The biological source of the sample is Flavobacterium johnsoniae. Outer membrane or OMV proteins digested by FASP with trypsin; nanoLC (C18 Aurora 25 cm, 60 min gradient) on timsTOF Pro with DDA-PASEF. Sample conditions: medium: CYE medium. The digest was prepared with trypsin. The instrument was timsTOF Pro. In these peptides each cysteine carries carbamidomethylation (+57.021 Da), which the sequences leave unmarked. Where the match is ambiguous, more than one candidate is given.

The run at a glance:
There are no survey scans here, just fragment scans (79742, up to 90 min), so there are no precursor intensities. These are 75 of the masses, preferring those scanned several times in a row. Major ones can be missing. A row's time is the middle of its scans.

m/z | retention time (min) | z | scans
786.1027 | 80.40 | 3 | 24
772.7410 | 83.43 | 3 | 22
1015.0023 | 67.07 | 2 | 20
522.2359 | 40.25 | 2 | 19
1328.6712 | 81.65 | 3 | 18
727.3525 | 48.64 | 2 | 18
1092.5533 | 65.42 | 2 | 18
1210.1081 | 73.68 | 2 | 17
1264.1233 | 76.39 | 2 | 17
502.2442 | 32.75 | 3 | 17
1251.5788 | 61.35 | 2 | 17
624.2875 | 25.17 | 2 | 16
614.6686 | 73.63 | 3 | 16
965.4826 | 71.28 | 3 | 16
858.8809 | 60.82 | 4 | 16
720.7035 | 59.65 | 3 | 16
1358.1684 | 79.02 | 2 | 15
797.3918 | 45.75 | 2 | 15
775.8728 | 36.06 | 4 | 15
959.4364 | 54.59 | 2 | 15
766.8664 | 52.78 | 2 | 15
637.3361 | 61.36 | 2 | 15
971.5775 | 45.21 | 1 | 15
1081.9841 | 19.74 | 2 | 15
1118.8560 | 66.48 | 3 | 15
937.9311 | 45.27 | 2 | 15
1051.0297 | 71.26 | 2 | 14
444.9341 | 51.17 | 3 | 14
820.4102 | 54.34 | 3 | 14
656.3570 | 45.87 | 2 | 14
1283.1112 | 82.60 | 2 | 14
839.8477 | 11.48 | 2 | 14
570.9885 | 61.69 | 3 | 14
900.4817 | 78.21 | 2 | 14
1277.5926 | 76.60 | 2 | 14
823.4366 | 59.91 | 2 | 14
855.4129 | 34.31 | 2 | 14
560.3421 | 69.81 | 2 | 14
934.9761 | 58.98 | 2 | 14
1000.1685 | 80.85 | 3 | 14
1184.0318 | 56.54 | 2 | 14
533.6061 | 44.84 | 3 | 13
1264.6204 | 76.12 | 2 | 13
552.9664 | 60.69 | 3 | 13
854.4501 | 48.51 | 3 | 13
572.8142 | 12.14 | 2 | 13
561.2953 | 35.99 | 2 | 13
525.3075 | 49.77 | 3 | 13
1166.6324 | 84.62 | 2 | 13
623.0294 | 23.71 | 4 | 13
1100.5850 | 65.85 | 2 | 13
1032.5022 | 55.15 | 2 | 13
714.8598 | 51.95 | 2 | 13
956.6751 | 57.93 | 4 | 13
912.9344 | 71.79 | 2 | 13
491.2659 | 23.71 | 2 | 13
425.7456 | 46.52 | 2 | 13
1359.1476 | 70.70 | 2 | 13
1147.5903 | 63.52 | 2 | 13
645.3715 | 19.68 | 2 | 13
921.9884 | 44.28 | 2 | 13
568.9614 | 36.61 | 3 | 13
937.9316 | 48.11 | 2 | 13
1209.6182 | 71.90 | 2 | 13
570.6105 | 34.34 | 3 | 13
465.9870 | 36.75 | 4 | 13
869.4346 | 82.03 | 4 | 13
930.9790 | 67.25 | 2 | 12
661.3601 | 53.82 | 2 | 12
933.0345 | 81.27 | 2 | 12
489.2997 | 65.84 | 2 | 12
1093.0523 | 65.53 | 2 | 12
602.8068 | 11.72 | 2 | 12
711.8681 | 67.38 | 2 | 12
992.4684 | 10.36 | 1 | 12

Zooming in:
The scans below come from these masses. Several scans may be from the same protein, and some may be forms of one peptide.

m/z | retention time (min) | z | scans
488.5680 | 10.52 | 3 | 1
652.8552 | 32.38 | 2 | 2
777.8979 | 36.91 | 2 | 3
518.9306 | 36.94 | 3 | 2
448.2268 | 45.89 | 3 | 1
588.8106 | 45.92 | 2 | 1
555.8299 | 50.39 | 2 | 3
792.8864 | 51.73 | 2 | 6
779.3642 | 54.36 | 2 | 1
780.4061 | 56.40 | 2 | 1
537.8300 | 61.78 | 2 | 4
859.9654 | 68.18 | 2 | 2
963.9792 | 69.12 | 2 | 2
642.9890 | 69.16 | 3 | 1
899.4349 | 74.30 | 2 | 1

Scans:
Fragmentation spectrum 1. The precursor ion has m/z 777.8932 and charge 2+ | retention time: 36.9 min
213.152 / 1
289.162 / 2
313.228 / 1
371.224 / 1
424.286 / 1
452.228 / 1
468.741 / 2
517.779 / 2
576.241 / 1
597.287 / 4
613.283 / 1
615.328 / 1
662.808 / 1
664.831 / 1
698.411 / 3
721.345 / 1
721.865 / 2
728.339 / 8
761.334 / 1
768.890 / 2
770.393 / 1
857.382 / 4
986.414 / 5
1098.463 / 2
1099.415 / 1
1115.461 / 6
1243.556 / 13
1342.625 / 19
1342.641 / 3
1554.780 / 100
Peak assignments: 289.162 = y2 +NR; 452.228 = y3 +Y; 728.339 = y5 +EF; 857.382 = y6 +E; 986.414 = y7 +E; 1115.461 = y8 +E; 1243.556 = y9 +K; 1342.625 = y10 +V; 721.345 = y11²⁺ +V; 698.411 = b6; 613.283 = y9-H2O²⁺; 662.808 = y10-H2O²⁺; 768.890 = precursor-H2O²⁺; 1554.780 = precursor
First choice: IVVKEEEEFYNR (99%)
Source protein: UvrABC system protein A (SAMN05444388_105175, A0A1M7BNG6)

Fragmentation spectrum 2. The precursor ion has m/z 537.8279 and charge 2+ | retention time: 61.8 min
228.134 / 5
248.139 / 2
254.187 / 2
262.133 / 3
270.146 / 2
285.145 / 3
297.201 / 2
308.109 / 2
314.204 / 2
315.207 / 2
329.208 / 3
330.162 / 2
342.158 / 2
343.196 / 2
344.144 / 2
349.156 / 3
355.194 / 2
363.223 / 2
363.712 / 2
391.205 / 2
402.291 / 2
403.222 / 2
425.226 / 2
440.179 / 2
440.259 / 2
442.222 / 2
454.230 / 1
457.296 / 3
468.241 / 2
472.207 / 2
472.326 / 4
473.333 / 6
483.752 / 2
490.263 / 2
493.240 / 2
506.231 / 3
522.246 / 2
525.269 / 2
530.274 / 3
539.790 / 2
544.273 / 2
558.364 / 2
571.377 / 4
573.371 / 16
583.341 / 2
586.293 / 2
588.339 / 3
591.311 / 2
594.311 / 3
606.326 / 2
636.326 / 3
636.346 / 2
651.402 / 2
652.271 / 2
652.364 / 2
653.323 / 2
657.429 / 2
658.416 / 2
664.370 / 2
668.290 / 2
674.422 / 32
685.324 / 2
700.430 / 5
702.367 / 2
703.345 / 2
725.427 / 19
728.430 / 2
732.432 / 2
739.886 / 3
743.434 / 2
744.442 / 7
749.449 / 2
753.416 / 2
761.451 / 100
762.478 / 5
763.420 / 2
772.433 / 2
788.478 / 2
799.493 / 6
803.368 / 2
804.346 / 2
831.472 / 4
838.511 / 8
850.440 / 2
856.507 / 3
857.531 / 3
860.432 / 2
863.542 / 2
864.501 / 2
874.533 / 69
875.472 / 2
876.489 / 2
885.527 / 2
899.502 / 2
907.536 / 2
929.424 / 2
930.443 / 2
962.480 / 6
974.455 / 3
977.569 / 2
Peak assignments: 472.326 = y4; 573.371 = y5 +T; 674.422 = y6 +T; 761.451 = y7 +S; 874.533 = y8 +I; 314.204 = b3 +SII; 743.434 = y7-H2O
First choice: SIISTTALIR (99%)
Source protein: Uncharacterized protein (SAMN05444388_108163, A0A1M5RIA7)

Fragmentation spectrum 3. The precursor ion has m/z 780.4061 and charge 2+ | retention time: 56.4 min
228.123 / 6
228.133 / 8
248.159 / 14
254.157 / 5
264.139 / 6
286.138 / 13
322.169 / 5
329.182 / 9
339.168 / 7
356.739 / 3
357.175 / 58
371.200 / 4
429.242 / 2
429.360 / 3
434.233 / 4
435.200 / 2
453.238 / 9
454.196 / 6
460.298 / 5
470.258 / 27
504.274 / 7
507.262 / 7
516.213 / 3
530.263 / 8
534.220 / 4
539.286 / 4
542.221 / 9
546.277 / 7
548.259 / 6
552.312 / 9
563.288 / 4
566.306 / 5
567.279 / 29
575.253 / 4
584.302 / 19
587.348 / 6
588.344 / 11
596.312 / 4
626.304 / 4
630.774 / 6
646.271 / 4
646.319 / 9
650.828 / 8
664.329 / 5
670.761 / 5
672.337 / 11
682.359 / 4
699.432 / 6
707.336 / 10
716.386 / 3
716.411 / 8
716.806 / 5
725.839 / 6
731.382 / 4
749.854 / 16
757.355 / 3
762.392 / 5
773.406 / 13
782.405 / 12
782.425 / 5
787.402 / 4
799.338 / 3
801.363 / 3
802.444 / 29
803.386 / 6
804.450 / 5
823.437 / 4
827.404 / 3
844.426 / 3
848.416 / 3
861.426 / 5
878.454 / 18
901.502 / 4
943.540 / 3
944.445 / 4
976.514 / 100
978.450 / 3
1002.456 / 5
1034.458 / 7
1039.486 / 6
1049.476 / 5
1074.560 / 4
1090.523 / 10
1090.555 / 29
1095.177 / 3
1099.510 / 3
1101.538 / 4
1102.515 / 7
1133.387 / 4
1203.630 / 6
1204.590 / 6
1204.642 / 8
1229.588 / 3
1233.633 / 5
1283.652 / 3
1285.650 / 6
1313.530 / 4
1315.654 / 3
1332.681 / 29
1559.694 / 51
Peak assignments: 587.348 = y5; 716.386 = y6 +E; 976.514 = y8 +PY; 1090.555 = y9 +N; 1203.630 = y10 +L; 1332.681 = y11 +E; 228.133 = b2 +NL; 357.175 = b3 +E; 470.258 = b4 +L; 584.302 = b5 +N; 844.426 = b7 +PY; 1101.538 = b9 +EQ; 1229.588 = b10 +Q; 1315.654 = y11-NH3; 339.168 = b3-H2O; 453.238 = b4-NH3; 567.279 = b5-NH3; 664.329 = b6-NH3; 827.404 = b7-NH3; 329.182 = a3; 1204.642 = y10 iso1
First choice: NLELNPYEQQIAK (99%)
Source protein: UvrABC system protein A (SAMN05444388_105175, A0A1M7BNG6)

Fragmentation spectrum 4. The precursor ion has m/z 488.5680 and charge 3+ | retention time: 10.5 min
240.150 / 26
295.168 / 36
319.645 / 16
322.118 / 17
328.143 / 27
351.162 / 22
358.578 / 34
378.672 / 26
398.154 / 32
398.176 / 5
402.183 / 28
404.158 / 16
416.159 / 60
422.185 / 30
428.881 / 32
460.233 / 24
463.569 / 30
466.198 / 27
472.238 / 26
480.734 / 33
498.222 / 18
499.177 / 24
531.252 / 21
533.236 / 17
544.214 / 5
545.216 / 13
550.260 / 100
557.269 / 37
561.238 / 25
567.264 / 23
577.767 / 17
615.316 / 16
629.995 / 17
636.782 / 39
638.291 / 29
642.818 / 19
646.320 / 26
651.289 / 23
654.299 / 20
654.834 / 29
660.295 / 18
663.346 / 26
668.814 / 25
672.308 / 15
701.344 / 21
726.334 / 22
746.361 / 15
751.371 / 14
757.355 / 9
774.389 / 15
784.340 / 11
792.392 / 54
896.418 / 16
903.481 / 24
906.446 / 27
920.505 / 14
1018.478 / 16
Peak assignments: 550.260 = y5; 663.346 = y6 +L; 792.392 = y7 +E; 920.505 = y8 +K; 416.159 = b3 +YHD; 544.214 = b4 +Q; 672.308 = b5 +K; 533.236 = y5-NH3; 646.320 = y6-NH3; 774.389 = y7-H2O; 398.154 = b3-H2O; 654.299 = b5-H2O; 328.143 = b5-NH3²⁺; 784.340 = b6-NH3; 896.418 = b7-H2O; 404.158 = int(SGMQ)
First choice: YHDQKELSGMQK (90%)
Source protein: Uncharacterized protein (SAMN05444388_108163, A0A1M5RIA7)

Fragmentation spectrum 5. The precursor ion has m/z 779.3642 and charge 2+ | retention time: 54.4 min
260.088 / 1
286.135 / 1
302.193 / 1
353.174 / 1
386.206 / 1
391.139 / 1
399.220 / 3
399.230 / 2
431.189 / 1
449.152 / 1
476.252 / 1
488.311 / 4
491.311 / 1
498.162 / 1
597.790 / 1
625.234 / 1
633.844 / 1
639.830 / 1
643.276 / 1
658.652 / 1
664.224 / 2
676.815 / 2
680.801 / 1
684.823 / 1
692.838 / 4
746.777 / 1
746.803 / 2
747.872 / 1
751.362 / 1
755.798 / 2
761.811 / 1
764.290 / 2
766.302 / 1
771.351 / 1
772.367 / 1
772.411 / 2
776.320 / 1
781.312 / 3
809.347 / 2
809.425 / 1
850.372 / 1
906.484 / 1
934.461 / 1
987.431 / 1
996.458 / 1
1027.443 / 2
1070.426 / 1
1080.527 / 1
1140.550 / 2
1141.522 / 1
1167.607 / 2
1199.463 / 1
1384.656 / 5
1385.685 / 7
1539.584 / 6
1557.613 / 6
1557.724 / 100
Peak assignments: 488.311 = y4; 1167.607 = y9; 1385.685 = y11 +SM; 260.088 = b3 +GDS; 1070.426 = b9; 1199.463 = b10 +E; 684.823 = y11-NH3²⁺; 1557.724 = precursor
First choice: GDSMSWYKDELVK (90%)
Source protein: UvrABC system protein A (SAMN05444388_105175, A0A1M7BNG6)

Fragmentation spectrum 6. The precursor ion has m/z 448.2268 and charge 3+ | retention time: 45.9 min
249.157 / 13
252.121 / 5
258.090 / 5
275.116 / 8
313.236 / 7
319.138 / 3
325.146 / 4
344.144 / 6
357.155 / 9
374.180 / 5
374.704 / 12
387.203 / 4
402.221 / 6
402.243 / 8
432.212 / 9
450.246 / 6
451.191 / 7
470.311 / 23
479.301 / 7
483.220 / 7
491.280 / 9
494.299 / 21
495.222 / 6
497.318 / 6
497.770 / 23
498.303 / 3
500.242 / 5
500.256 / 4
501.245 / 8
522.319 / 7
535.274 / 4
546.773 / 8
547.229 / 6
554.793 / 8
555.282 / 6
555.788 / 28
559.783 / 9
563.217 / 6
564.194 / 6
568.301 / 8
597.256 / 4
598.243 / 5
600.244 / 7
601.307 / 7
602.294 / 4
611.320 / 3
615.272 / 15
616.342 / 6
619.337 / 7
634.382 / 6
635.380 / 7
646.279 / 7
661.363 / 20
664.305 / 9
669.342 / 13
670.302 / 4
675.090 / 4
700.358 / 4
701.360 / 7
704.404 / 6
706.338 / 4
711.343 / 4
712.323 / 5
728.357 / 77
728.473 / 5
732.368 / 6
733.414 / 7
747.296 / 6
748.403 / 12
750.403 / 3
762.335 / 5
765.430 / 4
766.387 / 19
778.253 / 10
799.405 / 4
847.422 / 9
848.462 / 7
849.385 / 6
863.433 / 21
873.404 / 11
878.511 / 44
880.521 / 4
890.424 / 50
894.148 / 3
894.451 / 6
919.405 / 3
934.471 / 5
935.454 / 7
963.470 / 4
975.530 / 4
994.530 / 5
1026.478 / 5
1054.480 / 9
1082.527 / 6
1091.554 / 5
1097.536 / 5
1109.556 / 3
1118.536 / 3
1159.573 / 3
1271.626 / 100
Peak assignments: 494.299 = y4; 765.430 = y6 +RD; 878.511 = y7 +I; 554.793 = y9²⁺ +DD; 1271.626 = y10 +Y; 849.385 = b7; 748.403 = y6-NH3; 374.704 = y6-NH3²⁺; 975.530 = y8-H2O; 1091.554 = y9-NH3; 344.144 = int(DDI); 498.303 = int(IRDL)
First choice: AYDDIRDLYAK (95%)
Source protein: UvrABC system protein A (SAMN05444388_105175, A0A1M7BNG6)

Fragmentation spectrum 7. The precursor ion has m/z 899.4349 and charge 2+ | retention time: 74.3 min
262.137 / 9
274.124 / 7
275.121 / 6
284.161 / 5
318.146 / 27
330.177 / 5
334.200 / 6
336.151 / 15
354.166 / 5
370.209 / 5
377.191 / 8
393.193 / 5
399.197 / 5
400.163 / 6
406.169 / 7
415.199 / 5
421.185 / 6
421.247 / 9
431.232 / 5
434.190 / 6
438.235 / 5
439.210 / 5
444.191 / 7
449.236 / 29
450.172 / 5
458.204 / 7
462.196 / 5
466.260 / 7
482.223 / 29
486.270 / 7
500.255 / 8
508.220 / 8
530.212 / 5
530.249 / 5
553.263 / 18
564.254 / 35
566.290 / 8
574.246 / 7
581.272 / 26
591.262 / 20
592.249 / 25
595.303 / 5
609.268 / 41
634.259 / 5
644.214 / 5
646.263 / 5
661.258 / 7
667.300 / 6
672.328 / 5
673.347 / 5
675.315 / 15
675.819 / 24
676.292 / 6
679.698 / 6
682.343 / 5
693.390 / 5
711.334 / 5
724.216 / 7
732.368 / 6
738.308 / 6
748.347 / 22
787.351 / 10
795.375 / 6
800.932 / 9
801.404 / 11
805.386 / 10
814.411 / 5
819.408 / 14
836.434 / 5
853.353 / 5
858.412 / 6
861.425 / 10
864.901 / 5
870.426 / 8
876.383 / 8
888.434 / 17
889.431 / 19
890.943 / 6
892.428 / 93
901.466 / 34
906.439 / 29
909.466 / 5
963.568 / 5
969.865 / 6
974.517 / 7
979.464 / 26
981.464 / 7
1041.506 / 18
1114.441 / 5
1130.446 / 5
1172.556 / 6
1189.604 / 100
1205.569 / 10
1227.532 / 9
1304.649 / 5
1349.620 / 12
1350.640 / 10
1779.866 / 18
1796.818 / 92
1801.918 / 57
Peak assignments: 795.375 = y6; 892.428 = y7 +P; 979.464 = y8 +S; 1189.604 = y10 +PL; 595.303 = y10²⁺; 1349.620 = y11 +C; 675.315 = y11²⁺; 805.386 = y13²⁺ +FL; 336.151 = b3 +TSF; 449.236 = b4 +L; 609.268 = b5 +C; 819.408 = b7 +PL; 906.439 = b8 +S; 1172.556 = y10-NH3; 318.146 = b3-H2O; 431.232 = b4-H2O; 591.262 = b5-H2O; 801.404 = b7-H2O; 888.434 = b8-H2O; 581.272 = a5; 458.204 = int(CPLS); 508.220 = int(SFLC); 566.290 = int(PLSPGN); 675.819 = y11²⁺ iso1
First choice: TSFLCPLSPGNYQWK (99%)
Source protein: Fibronectin, type III domain protein (Fjoh_0621, A5FMB7)
Likely also present: FGNSWYNNFIAGYDK, charge 2, m/z 898.41; its peaks: 262.137 = y2; 406.169 = b4; 482.223 = y4; 553.263 = y5; 592.249 = b5

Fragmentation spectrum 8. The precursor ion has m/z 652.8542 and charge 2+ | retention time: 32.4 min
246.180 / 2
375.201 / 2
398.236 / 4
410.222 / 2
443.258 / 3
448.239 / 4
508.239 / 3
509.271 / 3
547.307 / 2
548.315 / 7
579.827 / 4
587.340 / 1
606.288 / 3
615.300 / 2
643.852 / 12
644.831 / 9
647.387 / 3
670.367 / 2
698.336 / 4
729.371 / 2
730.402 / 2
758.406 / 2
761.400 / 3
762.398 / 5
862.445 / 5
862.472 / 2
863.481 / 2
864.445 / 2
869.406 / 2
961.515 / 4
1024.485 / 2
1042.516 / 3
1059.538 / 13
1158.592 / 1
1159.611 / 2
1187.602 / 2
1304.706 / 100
Peak assignments: 246.180 = y2 +VK; 448.239 = y4 +SD; 547.307 = y5 +V; 761.400 = y7 +DV; 862.445 = y8 +T; 961.515 = y9 +V; 443.258 = b4; 758.406 = b7 +TDV; 1059.538 = b10 +VSD; 1158.592 = b11 +V; 1042.516 = b10-NH3; 730.402 = a7; 643.852 = precursor-H2O²⁺; 1304.706 = precursor
First choice: KNTVTDVVSDVK (99%)
Source protein: UvrABC system protein A (SAMN05444388_105175, A0A1M7BNG6)

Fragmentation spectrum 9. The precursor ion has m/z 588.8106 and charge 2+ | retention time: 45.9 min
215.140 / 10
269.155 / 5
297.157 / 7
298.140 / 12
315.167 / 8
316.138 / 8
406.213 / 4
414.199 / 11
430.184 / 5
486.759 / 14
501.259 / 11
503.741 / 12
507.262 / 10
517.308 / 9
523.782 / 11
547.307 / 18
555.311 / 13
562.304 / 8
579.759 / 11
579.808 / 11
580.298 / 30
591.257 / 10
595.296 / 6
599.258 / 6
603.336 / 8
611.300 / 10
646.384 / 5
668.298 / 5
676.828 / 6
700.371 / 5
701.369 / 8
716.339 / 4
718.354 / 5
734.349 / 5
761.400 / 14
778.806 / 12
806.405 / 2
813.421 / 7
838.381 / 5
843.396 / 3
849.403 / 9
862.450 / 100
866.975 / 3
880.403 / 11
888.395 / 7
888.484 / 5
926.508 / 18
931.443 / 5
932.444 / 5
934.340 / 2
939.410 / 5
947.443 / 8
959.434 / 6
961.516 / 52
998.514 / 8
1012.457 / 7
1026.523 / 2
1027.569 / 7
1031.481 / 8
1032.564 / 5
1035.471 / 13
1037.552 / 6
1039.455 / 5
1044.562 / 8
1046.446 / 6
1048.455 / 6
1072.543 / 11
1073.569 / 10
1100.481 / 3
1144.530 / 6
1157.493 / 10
Against scan 8, this peptide measures about 128.09 Da lighter. The peaks in common include scan 8's y5, y7, y8 and y9. Moved by the same mass: scan 8's b4 to 315.167 (b3 here), b10 to 931.443 (b9 here).
Peak assignments: 547.307 = y5; 646.384 = y6 +V; 761.400 = y7 +D; 862.450 = y8 +T; 961.516 = y9 +V; 315.167 = b3 +NTV; 931.443 = b9; 1044.562 = y10-H2O; 297.157 = b3-H2O; 298.140 = b3-NH3; 579.808 = precursor-H2O²⁺; 580.298 = precursor-NH3²⁺; 932.444 = b9 iso1
First choice: NTVTDVVSDVK (99%)
Source protein: UvrABC system protein A (SAMN05444388_105175, A0A1M7BNG6)

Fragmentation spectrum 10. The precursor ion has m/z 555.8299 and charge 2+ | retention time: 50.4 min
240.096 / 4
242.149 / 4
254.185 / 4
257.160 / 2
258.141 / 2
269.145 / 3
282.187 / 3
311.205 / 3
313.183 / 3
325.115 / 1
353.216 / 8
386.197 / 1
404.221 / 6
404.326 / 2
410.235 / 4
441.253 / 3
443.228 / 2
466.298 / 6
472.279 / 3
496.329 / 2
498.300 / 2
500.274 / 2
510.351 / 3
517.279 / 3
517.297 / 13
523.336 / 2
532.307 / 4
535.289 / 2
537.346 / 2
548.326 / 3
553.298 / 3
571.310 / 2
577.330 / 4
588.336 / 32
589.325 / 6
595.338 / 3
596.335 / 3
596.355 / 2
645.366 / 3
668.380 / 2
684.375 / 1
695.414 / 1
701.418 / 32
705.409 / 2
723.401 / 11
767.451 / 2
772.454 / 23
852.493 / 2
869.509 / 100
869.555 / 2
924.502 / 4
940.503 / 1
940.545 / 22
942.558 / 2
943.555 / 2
Peak assignments: 517.297 = y4; 588.336 = y5 +A; 701.418 = y6 +I; 772.454 = y7 +A; 869.509 = y8 +P; 940.545 = y9 +A; 242.149 = b3 +GIA; 410.235 = b5 +PA; 257.160 = y2-H2O; 258.141 = y2-NH3; 500.274 = y4-NH3; 571.310 = y5-NH3; 353.216 = int(IAPA); 466.298 = int(PAIAI)
First choice: GIAPAIAIEQK (99%)
Source protein: UvrABC system protein A (SAMN05444388_105175, A0A1M7BNG6)

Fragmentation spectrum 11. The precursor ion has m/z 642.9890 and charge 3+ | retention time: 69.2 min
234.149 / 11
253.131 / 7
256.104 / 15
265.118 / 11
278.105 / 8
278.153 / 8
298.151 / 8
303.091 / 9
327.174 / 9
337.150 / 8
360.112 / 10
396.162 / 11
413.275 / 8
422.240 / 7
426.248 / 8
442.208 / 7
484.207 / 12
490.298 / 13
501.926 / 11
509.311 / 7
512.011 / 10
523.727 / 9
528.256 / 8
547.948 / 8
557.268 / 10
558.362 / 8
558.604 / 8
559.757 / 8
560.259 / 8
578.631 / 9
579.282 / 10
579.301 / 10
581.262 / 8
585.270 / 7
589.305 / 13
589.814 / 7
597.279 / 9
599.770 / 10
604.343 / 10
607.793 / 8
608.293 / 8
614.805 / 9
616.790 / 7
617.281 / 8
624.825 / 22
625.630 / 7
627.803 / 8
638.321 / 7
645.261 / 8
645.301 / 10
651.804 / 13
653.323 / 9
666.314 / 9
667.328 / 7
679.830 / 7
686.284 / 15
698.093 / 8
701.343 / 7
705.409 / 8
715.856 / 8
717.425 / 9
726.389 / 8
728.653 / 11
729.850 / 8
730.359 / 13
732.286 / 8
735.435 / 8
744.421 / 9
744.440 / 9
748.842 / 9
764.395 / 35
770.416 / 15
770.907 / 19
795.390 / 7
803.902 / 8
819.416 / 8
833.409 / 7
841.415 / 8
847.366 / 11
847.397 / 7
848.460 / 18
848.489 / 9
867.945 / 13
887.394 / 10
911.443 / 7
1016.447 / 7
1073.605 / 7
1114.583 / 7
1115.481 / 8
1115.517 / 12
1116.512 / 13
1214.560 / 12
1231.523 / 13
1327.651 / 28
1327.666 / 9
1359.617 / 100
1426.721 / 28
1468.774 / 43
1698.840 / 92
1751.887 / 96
Peak assignments: 278.153 = y2 +MK; 887.394 = y7; 1016.447 = y8 +E; 1115.517 = y9 +V; 1214.560 = y10 +V; 607.793 = y10²⁺; 1327.651 = y11 +I; 1426.721 = y12 +V; 764.395 = y13²⁺ +T; 547.948 = y14³⁺ +N; 1698.840 = y15 +G; 589.305 = b11²⁺; 841.415 = y15-NH3²⁺; 484.207 = b5-NH3; 638.321 = b12-NH3²⁺; 413.275 = int(TVIV); 608.293 = y10²⁺ iso1; 1116.512 = y9 iso1
First choice: DLGNTVIVVEHDEDIMK (99%)
Source protein: UvrABC system protein A (SAMN05444388_105175, A0A1M7BNG6)

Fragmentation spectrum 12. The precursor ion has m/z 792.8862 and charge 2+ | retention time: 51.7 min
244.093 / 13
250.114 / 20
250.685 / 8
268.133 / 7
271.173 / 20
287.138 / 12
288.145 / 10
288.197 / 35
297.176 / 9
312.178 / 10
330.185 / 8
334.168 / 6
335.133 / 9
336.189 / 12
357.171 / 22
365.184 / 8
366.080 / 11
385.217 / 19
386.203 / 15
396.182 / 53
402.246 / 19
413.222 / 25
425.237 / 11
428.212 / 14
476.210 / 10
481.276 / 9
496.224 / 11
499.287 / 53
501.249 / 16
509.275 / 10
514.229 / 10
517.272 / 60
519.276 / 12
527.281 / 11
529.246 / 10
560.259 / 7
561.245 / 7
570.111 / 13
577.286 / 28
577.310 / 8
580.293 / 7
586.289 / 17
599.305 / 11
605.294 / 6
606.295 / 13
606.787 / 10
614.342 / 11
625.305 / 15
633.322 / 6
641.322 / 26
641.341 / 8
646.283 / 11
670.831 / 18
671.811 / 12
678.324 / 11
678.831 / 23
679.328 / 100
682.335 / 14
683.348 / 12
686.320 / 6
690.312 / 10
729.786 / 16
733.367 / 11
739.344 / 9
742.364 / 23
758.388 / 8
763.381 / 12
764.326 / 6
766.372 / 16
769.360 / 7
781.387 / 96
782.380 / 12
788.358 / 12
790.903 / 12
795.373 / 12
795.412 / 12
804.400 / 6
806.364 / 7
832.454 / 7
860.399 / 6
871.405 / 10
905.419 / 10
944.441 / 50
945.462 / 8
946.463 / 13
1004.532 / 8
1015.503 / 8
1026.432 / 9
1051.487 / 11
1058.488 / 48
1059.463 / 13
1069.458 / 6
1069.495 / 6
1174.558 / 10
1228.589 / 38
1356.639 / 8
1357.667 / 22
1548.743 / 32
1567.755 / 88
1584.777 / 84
Peak assignments: none
First choice: unknown

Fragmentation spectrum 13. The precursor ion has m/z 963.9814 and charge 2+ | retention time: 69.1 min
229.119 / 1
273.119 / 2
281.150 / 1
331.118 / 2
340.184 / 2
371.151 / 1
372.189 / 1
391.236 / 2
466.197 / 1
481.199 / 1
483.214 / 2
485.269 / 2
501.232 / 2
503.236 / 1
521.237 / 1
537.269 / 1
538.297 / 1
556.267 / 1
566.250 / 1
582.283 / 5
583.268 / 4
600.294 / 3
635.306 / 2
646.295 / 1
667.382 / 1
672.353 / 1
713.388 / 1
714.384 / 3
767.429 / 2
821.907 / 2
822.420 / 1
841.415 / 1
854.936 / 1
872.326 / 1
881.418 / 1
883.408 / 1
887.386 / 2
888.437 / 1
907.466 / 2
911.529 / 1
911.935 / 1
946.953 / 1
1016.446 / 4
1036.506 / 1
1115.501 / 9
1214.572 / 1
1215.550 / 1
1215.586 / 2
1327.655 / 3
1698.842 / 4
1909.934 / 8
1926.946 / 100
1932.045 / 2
The same neutral mass as scan 11, at another charge and at about the same time. Shared peaks include scan 11's y7, y8, y9, y10, y11 and y15.
Peak assignments: 391.236 = y3 +IMK; 635.306 = y5 +ED; 887.386 = y7 +HD; 1016.446 = y8 +E; 1115.501 = y9 +V; 1214.572 = y10 +V; 1327.655 = y11 +I; 1698.842 = y15; 229.119 = b2 +DL; 501.232 = b5 +GNT; 600.294 = b6 +V; 713.388 = b7 +I; 911.529 = b9 +VV; 841.415 = y15-NH3²⁺; 483.214 = b5-H2O; 582.283 = b6-H2O; 583.268 = b6-NH3; 1926.946 = precursor; 273.119 = int(GNT); 372.189 = int(GNTV); 1215.586 = y10 iso1
First choice: DLGNTVIVVEHDEDIMK (99%)
Source protein: UvrABC system protein A (SAMN05444388_105175, A0A1M7BNG6)

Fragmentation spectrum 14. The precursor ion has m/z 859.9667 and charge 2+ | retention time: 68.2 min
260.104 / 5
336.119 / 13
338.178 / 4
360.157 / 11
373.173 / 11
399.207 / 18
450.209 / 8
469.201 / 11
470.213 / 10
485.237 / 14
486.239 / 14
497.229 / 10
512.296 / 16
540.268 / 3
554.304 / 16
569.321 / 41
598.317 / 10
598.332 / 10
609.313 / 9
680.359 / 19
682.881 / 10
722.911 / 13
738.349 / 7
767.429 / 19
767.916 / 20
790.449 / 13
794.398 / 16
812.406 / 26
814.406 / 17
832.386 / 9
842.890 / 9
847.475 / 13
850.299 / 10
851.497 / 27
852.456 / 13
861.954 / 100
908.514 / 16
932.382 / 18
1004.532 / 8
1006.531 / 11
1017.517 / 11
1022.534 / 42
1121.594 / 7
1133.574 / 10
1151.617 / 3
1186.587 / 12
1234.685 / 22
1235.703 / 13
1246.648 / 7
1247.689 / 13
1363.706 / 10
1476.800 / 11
Peak assignments: 399.207 = y3 +HSR; 512.296 = y4 +L; 569.321 = y5 +G; 1022.534 = y10; 1121.594 = y11 +V; 1234.685 = y12 +I; 1363.706 = y13 +E; 1476.800 = y14 +L; 767.429 = y15²⁺ +G; 485.237 = b5; 598.317 = b6 +I; 812.406 = b8 +VD; 1004.532 = y10-H2O; 338.178 = b4-H2O; 680.359 = b7-NH3; 794.398 = b8-H2O; 1133.574 = b12-NH3
First choice: ANGLEIVDGPLAGLHSR (99%)
Source protein: Thiol peroxidase (tpx, A0A1M7CG98)

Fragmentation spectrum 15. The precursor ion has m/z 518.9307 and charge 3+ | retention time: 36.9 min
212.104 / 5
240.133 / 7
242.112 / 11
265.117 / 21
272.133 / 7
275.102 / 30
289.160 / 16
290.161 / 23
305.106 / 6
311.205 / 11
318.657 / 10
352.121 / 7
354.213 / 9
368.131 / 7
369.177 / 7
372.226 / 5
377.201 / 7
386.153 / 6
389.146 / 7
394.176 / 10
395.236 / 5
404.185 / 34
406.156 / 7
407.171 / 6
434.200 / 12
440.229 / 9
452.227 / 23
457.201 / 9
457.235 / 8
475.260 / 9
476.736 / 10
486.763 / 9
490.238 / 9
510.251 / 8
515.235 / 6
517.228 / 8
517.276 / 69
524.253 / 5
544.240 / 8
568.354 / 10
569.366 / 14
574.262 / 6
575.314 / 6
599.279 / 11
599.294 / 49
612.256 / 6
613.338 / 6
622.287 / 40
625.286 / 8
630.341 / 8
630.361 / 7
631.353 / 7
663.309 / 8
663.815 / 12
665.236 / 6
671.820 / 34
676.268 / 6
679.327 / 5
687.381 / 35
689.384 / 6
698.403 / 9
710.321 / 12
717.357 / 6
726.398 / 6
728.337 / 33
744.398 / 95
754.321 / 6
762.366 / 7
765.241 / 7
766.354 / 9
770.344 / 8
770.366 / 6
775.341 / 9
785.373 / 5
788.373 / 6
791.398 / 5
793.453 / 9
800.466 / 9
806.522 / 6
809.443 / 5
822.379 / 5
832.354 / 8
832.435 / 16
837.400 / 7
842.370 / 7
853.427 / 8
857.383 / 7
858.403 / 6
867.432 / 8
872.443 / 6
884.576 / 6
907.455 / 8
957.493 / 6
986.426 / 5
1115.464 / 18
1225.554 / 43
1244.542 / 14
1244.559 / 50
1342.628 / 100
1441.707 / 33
Same neutral mass as scan 1, at another charge and at about the same time. Recurring here: that scan's b6, y2, y3, y5, y6, y7, y8 and y10.
Peak assignments: 289.160 = y2 +NR; 452.227 = y3 +Y; 599.294 = y4 +F; 728.337 = y5 +E; 857.383 = y6 +E; 986.426 = y7 +E; 1115.464 = y8 +E; 622.287 = y9²⁺ +K; 1342.628 = y10 +V; 671.820 = y10²⁺; 1441.707 = y11 +V; 569.366 = b5; 698.403 = b6 +E; 272.133 = y2-NH3; 710.321 = y5-H2O; 1225.554 = y9-H2O; 663.309 = y10-NH3²⁺; 809.443 = b7-H2O; 663.815 = y10-NH3²⁺ iso1
First choice: IVVKEEEEFYNR (99%)
Source protein: UvrABC system protein A (SAMN05444388_105175, A0A1M7BNG6)
Likely also present: EYGGLLDNR, charge 2, m/z 518.75; its peaks: 517.276 = y4; 630.361 = y5; 687.381 = y6; 744.398 = y7

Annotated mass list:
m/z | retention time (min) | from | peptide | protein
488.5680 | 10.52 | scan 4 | YHDQKELSGMQK | Uncharacterized protein (A0A1M5RIA7)
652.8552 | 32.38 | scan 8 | KNTVTDVVSDVK | UvrABC system protein A (A0A1M7BNG6)
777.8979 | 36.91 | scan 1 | IVVKEEEEFYNR | UvrABC system protein A (A0A1M7BNG6)
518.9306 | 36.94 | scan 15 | IVVKEEEEFYNR | UvrABC system protein A (A0A1M7BNG6)
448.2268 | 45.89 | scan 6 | AYDDIRDLYAK | UvrABC system protein A (A0A1M7BNG6)
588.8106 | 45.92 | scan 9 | NTVTDVVSDVK | UvrABC system protein A (A0A1M7BNG6)
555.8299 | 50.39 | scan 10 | GIAPAIAIEQK | UvrABC system protein A (A0A1M7BNG6)
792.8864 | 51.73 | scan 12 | not assigned | -
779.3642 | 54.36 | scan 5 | GDSMSWYKDELVK | UvrABC system protein A (A0A1M7BNG6)
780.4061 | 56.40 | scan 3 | NLELNPYEQQIAK | UvrABC system protein A (A0A1M7BNG6)
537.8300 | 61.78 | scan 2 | SIISTTALIR | Uncharacterized protein (A0A1M5RIA7)
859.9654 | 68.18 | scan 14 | ANGLEIVDGPLAGLHSR | tpx
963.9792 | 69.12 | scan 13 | DLGNTVIVVEHDEDIMK | UvrABC system protein A (A0A1M7BNG6)
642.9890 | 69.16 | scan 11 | DLGNTVIVVEHDEDIMK | UvrABC system protein A (A0A1M7BNG6)
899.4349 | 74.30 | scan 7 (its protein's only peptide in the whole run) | TSFLCPLSPGNYQWK | Fibronectin, type III domain protein (A5FMB7) (rests on one peptide)

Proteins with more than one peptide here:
- Scans 1, 3, 5, 6, 8, 9, 10, 11, 13 and 15: 8 peptides of UvrABC system protein A (SAMN05444388_105175, A0A1M7BNG6). These scans cover residues 88-98, 139-150, 219-230, 322-334, 436-448, 527-543 and 695-705 of its 931 residues.
- Scans 2 and 4: 2 peptides of Uncharacterized protein (SAMN05444388_108163, A0A1M5RIA7). These scans cover residues 29-38 and 40-51 of its 150 residues.